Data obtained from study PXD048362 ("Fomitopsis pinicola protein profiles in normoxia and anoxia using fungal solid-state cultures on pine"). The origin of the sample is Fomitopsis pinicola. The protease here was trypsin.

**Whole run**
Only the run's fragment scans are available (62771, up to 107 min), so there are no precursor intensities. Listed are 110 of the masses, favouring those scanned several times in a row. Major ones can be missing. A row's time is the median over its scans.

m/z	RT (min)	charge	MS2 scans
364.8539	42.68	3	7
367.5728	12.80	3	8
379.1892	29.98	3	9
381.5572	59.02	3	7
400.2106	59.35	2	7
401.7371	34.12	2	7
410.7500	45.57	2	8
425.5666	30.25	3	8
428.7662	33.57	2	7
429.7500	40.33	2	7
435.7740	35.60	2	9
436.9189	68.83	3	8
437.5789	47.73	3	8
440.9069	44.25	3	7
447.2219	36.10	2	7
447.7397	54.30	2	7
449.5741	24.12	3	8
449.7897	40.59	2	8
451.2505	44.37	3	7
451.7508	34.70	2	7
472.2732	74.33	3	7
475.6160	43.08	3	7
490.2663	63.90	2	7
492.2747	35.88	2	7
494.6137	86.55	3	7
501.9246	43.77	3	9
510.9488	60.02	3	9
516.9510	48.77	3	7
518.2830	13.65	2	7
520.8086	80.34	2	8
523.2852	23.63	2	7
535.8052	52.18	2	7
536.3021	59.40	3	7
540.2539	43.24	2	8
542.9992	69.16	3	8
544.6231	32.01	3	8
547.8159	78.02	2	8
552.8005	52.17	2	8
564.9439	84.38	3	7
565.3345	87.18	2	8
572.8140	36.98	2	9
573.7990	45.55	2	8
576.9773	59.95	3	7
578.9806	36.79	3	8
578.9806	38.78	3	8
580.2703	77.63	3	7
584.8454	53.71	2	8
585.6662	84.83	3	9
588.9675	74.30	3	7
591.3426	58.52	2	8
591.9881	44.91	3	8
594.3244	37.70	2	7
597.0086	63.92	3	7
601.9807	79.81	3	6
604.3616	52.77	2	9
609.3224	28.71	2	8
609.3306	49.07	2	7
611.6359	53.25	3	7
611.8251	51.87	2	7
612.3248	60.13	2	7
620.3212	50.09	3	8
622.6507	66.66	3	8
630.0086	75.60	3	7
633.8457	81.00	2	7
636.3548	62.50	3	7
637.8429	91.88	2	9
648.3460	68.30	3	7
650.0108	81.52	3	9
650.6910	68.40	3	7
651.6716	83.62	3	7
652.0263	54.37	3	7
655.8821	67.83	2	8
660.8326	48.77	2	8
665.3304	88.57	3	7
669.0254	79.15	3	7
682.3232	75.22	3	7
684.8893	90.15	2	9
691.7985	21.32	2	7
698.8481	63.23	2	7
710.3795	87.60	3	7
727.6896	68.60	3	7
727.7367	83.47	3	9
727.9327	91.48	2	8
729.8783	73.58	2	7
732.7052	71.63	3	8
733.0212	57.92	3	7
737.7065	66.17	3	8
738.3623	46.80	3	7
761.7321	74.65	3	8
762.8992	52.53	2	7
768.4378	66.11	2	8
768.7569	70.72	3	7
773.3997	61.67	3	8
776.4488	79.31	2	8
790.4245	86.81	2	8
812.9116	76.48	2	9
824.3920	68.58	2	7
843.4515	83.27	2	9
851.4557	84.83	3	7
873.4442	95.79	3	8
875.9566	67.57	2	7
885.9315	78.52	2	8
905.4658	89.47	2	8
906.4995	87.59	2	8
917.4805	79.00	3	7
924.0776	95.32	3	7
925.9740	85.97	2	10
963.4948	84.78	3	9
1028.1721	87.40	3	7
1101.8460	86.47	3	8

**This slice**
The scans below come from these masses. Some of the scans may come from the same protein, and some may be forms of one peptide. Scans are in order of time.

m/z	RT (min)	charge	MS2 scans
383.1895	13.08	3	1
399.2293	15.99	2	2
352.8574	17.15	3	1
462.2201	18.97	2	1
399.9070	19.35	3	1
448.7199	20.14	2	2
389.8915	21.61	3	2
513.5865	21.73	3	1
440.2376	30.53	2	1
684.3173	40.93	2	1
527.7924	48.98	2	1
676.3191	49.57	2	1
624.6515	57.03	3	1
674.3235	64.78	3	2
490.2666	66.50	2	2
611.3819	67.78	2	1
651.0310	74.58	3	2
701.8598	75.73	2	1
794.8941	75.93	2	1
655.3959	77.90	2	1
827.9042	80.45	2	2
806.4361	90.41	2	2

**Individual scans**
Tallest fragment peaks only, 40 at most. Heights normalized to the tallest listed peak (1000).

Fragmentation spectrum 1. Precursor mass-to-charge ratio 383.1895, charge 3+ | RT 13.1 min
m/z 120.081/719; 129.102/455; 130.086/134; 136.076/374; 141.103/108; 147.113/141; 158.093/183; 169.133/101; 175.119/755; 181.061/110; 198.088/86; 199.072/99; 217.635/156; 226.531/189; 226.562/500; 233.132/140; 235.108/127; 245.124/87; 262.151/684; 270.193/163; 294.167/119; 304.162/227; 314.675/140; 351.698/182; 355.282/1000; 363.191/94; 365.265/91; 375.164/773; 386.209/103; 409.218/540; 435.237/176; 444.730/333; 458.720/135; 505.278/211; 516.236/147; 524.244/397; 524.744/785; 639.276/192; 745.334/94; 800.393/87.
Suggested sequence: VC[Carbamidomethyl]ADRIEER
Assignment confidence: very high, 99%
Next best: nothing close
Peaks accounted for:
y1-17	158.093
y1	175.119
y2	304.162
y5^2+	351.698
y7^2+	444.730
y8-17^2+	516.236
y8^2+	524.744
y6-17	800.393

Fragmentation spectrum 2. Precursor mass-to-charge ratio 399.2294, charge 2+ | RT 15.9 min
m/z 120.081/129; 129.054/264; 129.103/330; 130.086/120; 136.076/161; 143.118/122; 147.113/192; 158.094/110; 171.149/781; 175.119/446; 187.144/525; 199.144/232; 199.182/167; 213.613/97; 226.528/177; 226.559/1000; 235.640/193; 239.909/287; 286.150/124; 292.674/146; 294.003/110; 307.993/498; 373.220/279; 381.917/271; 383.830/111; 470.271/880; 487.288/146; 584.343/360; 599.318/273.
Suggested sequence: VVEPPTR
Assignment confidence: high, 90%
Next best: nothing close
Peaks accounted for:
y1-17	158.094
a2	171.149
y1	175.119
b2	199.144
y4^2+	235.640
y3	373.220
y4	470.271
y5	599.318

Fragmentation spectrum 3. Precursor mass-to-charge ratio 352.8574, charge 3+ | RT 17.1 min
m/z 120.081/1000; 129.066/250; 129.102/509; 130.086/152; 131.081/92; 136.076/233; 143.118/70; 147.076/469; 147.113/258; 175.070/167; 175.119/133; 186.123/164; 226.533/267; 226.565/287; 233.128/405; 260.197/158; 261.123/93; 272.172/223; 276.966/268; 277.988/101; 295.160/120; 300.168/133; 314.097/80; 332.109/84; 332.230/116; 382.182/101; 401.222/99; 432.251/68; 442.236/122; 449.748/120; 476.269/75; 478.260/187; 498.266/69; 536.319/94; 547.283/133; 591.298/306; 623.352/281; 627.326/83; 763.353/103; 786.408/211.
Suggested sequence: TGPFRPEPR
Assignment confidence: very high, 99%
Next best: nothing close
Peaks accounted for:
imm(F)	120.081
a2	131.081
y1	175.119
y2	272.172
y7^3+	300.168
y7^2+	449.748
y8^2+	478.260
y4	498.266
internal PFRPE	627.326

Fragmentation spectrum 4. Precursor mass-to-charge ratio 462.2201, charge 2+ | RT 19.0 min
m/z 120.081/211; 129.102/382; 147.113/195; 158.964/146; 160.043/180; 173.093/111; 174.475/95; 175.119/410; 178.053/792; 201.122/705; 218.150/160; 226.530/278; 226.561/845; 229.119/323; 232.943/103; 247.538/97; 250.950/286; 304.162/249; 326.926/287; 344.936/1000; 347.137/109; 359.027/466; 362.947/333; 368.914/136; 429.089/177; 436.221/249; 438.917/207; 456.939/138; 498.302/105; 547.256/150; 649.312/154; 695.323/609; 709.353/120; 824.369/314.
Suggested sequence: VEMQSMAK
Assignment confidence: very high, 99%
Next best: nothing close
Peaks accounted for:
y1-18	129.102
y1	147.113
a2	201.122
y2	218.150
b2	229.119
internal MQS	347.137
y4	436.221
y5-17	547.256
y6	695.323
y7	824.369

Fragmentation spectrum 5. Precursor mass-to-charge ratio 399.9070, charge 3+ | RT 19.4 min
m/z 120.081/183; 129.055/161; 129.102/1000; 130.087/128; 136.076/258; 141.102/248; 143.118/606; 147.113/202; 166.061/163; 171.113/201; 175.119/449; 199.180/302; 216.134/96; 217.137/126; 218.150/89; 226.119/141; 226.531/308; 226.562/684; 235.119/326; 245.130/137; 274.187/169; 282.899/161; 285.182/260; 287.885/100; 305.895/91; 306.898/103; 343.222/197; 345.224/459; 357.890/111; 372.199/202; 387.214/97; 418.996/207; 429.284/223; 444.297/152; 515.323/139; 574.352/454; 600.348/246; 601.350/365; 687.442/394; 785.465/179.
Suggested sequence: GINKGVNAVAVR
Assignment confidence: very high, 99%
Next best: nothing close
Peaks accounted for:
a2	143.118
b2	171.113
y1	175.119
y2	274.187
y3	345.224
y4	444.297
y5	515.323
y8	785.465

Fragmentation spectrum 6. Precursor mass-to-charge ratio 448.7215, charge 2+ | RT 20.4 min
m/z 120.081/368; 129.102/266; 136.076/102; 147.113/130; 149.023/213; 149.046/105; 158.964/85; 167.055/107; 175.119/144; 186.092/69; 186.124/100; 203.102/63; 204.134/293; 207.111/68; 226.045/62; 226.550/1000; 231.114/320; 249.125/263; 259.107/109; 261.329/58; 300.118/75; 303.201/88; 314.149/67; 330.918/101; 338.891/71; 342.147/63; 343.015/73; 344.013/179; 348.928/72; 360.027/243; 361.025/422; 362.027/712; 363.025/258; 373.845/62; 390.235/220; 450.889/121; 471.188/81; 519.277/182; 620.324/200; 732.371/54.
Suggested sequence: EFTESVGK
Assignment confidence: very high, 99%
Next best: nothing close
Peaks accounted for:
imm(F)	120.081
y1-18	129.102
y1	147.113
y2-18	186.124
y2	204.134
a2	249.125
b2-18	259.107
y3	303.201
y4	390.235
y5	519.277
y6	620.324

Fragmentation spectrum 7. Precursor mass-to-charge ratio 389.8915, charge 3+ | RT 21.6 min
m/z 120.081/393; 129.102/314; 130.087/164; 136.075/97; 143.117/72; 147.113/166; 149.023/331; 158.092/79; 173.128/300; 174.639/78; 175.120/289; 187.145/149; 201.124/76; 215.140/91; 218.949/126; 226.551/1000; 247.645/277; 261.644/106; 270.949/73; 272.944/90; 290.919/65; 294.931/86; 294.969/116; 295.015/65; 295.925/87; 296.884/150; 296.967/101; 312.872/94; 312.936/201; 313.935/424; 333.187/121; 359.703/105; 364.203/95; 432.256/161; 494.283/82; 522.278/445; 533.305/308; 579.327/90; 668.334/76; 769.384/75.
Suggested sequence: DRLHITVGTR
Assignment confidence: very high, 99%
Next best: nothing close
Peaks accounted for:
y1-17	158.092
y1	175.120
b4^2+	261.644
y3	333.187
b6-18^2+	359.703
y4	432.256
a4	494.283
b4	522.278
y5	533.305

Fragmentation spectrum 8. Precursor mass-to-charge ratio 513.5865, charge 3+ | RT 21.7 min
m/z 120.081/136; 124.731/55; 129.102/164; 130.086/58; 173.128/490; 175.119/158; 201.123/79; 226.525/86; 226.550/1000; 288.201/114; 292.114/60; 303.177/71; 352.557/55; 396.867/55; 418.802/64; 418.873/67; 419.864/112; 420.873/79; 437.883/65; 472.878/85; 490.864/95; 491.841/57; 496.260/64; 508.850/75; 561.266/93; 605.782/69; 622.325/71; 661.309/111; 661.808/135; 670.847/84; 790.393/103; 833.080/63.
Suggested sequence: SLQGSFETKEEQR
Assignment confidence: very high, 99%
Next best: nothing close
Peaks accounted for:
imm(F)	120.081
a2	173.128
y1	175.119
b2	201.123
y2	303.177
y4	561.266
y10^2+	605.782
y11-17^2+	661.309
y11-17^2+ isotope	661.808
y6	790.393

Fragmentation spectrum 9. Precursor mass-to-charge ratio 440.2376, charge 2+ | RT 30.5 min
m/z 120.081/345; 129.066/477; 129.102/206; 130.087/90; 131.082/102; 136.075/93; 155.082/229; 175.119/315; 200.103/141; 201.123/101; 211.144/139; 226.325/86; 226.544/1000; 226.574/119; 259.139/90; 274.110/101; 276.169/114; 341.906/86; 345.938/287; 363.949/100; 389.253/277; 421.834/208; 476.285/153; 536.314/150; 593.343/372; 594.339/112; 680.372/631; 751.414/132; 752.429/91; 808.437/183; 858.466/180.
Suggested sequence: AGASGFLTR
Assignment confidence: very high, 99%
Next best: nothing close
Peaks accounted for:
imm(F)	120.081
b2	129.066
y1	175.119
b3	200.103
y2-17	259.139
y2	276.169
y3	389.253
y4	536.314
y5	593.343
y6	680.372
y7	751.414
y8	808.437

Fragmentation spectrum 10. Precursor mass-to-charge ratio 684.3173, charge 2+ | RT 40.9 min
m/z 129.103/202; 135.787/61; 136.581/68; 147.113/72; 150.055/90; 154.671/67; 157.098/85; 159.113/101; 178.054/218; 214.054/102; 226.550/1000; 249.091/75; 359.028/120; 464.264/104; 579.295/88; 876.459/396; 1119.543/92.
Suggested sequence: TM[Oxidation]DQPTVDAFAR
Assignment confidence: high, 90%
Next best: nothing close
Peaks accounted for:
b2	249.091
y4	464.264
y5	579.295
y8	876.459
y10	1119.543

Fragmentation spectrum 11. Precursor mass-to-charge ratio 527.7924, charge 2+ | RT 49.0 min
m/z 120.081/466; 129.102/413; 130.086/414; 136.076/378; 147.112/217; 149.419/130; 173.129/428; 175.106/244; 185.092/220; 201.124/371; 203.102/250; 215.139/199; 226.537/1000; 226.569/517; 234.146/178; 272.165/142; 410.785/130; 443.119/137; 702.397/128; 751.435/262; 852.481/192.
Suggested sequence: TTTFASLVSK
Assignment confidence: high, 90%
Next best: nothing close
Peaks accounted for:
imm(F)	120.081
y1-18	129.102
y1-17	130.086
y1	147.112
a2	175.106
b2-18	185.092
b2	203.102
y2	234.146
y7	751.435
y8	852.481

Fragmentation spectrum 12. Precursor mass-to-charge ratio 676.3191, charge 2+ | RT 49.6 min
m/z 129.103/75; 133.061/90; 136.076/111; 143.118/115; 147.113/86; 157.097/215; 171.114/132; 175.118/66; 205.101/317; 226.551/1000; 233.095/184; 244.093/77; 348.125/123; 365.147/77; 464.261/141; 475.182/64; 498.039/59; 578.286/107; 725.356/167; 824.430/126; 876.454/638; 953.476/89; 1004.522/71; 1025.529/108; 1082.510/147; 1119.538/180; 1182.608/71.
Relative to scan 10, the neutral mass is about 16.00 Da lighter. Shared peaks include that scan's y4, y8 and y10. Moved by the same mass: scan 10's b2 to 233.095.
Suggested sequence: TMDQPTVDAFAR
Assignment confidence: high, 90%
Next best: nothing close
Peaks accounted for:
y1	175.118
a2	205.101
b2	233.095
b3	348.125
y4	464.261
y8	876.454
y9	1004.522
y10	1119.538

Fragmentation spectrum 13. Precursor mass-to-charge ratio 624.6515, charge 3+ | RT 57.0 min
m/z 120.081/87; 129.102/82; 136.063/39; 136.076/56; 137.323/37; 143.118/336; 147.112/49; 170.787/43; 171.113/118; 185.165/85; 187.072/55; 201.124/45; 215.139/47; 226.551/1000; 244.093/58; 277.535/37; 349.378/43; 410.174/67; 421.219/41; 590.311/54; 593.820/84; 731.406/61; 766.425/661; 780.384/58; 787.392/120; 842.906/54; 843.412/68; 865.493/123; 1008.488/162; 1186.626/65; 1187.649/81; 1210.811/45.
Suggested sequence: GLQGGEGSPSHVPTFVFR
Assignment confidence: high, 90%
Next best: nothing close
Peaks accounted for:
imm(F)	120.081
a2	143.118
b2	171.113
internal GE	187.072
internal GGE	244.093
internal PSHV	421.219
y10^2+	593.820
y6	766.425
y15^2+	787.392
y16-17^2+	842.906
y16-17^2+ isotope	843.412
y7	865.493
y10	1186.626

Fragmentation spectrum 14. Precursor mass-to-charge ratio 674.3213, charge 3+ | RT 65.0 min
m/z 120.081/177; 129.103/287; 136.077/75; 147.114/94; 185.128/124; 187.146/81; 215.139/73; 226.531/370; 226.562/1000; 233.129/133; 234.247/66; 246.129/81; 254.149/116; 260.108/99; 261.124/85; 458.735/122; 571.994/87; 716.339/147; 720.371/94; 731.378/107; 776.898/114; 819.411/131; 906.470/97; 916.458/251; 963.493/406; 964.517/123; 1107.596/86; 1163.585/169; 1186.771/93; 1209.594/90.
Suggested sequence: GGKPASMSPYEPGSSFFFK
Assignment confidence: low, 60%
Next best: nothing close
Peaks accounted for:
imm(F)	120.081
y1-18	129.103
imm(Y)	136.077
y1	147.114
y8^2+	458.735
b8	716.339
y7	819.411
y8	916.458

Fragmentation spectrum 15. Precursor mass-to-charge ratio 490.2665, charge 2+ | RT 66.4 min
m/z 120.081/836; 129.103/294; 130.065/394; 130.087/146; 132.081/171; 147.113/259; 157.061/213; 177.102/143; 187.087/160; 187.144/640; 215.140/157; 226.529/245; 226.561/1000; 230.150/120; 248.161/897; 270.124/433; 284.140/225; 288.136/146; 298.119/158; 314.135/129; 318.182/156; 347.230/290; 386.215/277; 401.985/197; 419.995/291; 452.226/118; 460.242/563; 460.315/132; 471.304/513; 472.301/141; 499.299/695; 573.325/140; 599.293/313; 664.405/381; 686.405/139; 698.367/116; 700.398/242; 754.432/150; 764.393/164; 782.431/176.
Suggested sequence: EWGFIVTK
Assignment confidence: very high, 99%
Next best: nothing close
Peaks accounted for:
imm(F)	120.081
y1-18	129.103
y1-17	130.087
y1	147.113
y2-18	230.150
y2	248.161
a2	288.136
b2-18	298.119
internal GFI	318.182
y3	347.230
y4	460.315
y6	664.405
Probably mixed in: RTGALPWLLPDTK [z=3] - b4 386.215, y4 460.242, b5 499.299, y5 573.325, y6 686.405, b7 782.431

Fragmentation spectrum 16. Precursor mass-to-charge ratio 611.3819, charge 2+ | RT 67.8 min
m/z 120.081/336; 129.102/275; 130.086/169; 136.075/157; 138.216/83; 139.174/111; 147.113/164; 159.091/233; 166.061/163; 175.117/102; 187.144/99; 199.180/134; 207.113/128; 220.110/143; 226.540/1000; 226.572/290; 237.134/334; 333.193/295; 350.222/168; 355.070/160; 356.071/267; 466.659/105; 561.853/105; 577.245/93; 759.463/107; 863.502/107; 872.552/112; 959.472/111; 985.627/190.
Suggested sequence: VHLLTLDALVK
Assignment confidence: very high, 99%
Next best: nothing close
Peaks accounted for:
y1-18	129.102
y1-17	130.086
y1	147.113
b2	237.134
b3	350.222
y10^2+	561.853
y7	759.463
b8	863.502
y8	872.552
y9	985.627

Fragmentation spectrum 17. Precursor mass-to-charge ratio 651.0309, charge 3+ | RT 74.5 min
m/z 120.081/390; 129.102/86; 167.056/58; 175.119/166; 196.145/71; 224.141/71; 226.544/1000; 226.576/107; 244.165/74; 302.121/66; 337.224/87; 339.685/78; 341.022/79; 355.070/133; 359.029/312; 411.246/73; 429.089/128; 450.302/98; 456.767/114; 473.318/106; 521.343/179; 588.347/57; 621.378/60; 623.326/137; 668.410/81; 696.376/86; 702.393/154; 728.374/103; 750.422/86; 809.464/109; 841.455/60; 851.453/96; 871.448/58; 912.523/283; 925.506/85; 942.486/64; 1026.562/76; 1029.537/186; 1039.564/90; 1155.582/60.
Suggested sequence: RPQNVTILSTLQYVYR
Assignment confidence: high, 90%
Next best: nothing close
Peaks accounted for:
y1	175.119
b6-18^2+	339.685
b6	696.376
y5	728.374
b7	809.464
y6	841.455
y8	1029.537

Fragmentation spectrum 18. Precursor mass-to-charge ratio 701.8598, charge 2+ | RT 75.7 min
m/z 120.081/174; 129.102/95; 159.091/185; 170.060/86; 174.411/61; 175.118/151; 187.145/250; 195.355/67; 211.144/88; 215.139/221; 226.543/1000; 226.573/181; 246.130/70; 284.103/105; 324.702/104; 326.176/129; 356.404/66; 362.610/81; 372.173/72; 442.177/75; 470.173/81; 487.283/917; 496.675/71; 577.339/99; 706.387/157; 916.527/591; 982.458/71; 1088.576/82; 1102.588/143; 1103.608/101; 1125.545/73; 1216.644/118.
Suggested sequence: WNGEPLEGFVVR
Assignment confidence: very high, 99%
Next best: nothing close
Peaks accounted for:
imm(F)	120.081
imm(W)	159.091
y1	175.118
b2-17	284.103
b4-17	470.173
y5	577.339
y6	706.387
y8	916.527
y10	1102.588
y11	1216.644

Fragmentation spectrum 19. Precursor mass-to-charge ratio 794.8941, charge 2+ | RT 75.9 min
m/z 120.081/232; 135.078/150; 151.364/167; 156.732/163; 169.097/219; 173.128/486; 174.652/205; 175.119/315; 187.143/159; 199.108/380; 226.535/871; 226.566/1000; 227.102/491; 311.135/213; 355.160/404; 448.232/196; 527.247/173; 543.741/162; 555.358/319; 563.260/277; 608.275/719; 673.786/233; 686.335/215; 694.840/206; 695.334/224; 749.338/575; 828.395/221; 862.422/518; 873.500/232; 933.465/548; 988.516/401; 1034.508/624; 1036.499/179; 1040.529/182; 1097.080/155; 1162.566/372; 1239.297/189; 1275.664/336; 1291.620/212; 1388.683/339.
Suggested sequence: SLPEQTALWDLC[Carbamidomethyl]R
Assignment confidence: very high, 99%
Next best: nothing close
Peaks accounted for:
a2	173.128
y1	175.119
internal PEQ	355.160
y3	448.232
internal PEQTA	527.247
y4	563.260
y11^2+	694.840
y5	749.338
y6	862.422
y7	933.465
y8	1034.508
y9	1162.566
y10	1291.620
y11	1388.683

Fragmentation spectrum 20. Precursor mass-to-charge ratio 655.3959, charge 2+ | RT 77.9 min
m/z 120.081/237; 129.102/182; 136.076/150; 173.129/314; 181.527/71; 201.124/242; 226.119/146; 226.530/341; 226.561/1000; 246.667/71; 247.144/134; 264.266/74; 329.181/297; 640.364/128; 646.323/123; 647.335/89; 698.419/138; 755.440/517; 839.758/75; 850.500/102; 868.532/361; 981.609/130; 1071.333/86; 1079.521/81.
Suggested sequence: SLQILGPIIAER
Assignment confidence: high, 90%
Next best: nothing close
Peaks accounted for:
a2	173.129
b2	201.124
b3	329.181
y6	698.419
y7	755.440
y8	868.532
y9	981.609

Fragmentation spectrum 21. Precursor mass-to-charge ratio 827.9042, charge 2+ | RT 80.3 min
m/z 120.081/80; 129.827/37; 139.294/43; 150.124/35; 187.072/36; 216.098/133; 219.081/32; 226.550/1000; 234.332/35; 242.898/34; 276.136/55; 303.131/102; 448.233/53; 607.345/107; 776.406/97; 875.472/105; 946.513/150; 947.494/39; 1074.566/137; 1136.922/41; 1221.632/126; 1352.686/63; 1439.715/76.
Suggested sequence: SQSMFQAVQTVWSR
Assignment confidence: very high, 99%
Next best: nothing close
Peaks accounted for:
imm(F)	120.081
b2	216.098
internal SM	219.081
internal FQ	276.136
b3	303.131
y3	448.233
y6	776.406
y7	875.472
y8	946.513
y9	1074.566
y10	1221.632
y11	1352.686
y12	1439.715

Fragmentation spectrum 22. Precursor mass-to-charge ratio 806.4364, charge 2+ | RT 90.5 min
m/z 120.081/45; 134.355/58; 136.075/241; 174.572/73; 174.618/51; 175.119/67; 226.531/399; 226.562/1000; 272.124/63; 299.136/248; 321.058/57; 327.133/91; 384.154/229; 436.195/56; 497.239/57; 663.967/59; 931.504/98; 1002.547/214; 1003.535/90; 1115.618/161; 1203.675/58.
Suggested sequence: YYGILAEADLGSVLK
Assignment confidence: high, 90%
Next best: nothing close
Peaks accounted for:
imm(Y)	136.075
internal AEA	272.124
a2	299.136
b2	327.133
b3	384.154
b4	497.239
y9	931.504
y10	1002.547
y11	1115.618

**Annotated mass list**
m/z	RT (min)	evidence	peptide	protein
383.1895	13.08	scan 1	VC[Carbamidomethyl]ADRIEER	tRNA ligase (S8ESC6)
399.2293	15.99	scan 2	VVEPPTR	tRNA ligase (S8ESC6)
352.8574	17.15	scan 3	TGPFRPEPR	Rho-GAP domain-containing protein (S8EDN0)
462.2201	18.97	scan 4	VEMQSMAK	Mitochondrial carrier (S8EKP4)
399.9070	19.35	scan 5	GINKGVNAVAVR	Mitochondrial carrier (S8EKP4)
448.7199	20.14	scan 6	EFTESVGK	tRNA ligase (S8ESC6)
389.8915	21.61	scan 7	DRLHITVGTR	tRNA ligase (S8ESC6)
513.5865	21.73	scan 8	SLQGSFETKEEQR	Uncharacterized protein (S8EKK7)
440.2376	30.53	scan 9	AGASGFLTR	Uncharacterized protein (S8EKK7)
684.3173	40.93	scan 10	TM[Oxidation]DQPTVDAFAR	tRNA ligase (S8ESC6)
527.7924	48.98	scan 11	TTTFASLVSK	Rho-GAP domain-containing protein (S8EDN0)
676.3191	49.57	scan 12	TMDQPTVDAFAR	tRNA ligase (S8ESC6)
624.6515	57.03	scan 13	GLQGGEGSPSHVPTFVFR	tRNA ligase (S8ESC6)
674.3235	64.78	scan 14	GGKPASMSPYEPGSSFFFK (uncertain)	tRNA ligase (S8ESC6), if the peptide is right
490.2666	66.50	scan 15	EWGFIVTK	tRNA ligase (S8ESC6)
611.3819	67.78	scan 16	VHLLTLDALVK	Rho-GAP domain-containing protein (S8EDN0)
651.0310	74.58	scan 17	RPQNVTILSTLQYVYR	Mitochondrial carrier (S8EKP4)
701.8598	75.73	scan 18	WNGEPLEGFVVR	tRNA ligase (S8ESC6)
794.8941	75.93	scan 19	SLPEQTALWDLC[Carbamidomethyl]R	tRNA ligase (S8ESC6)
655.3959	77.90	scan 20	SLQILGPIIAER	Cytochrome P450 (S8DM97)
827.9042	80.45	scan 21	SQSMFQAVQTVWSR	Mitochondrial carrier (S8EKP4)
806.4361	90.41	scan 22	YYGILAEADLGSVLK	tRNA ligase (S8ESC6)

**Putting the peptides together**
- Scans 1, 2, 6, 7, 10, 12, 13, 15, 18, 19 and 22: 10 peptides of tRNA ligase (FOMPIDRAFT_1111366, S8ESC6, Fomitopsis schrenkii). These scans cover residues 258-277, 289-296, 300-311, 314-320, 549-557, 662-676, 714-744 and 790-799 of its 845 residues. Scan 14 may belong here too.
- Scans 3, 11 and 16: 3 peptides of Rho-GAP domain-containing protein (FOMPIDRAFT_1023391, S8EDN0, Fomitopsis schrenkii). These scans cover residues 413-422, 531-539 and 700-710 of its 1117 residues.
- Scans 4, 5, 17 and 21: 4 peptides of Mitochondrial carrier (FOMPIDRAFT_1022082, S8EKP4, Fomitopsis schrenkii). These scans cover residues 46-59, 163-174, 232-239 and 247-262 of its 302 residues.
- Scans 8 and 9: 2 peptides of Uncharacterized protein (FOMPIDRAFT_1022051, S8EKK7, Fomitopsis schrenkii). These scans cover residues 55-63 and 138-150 of its 170 residues.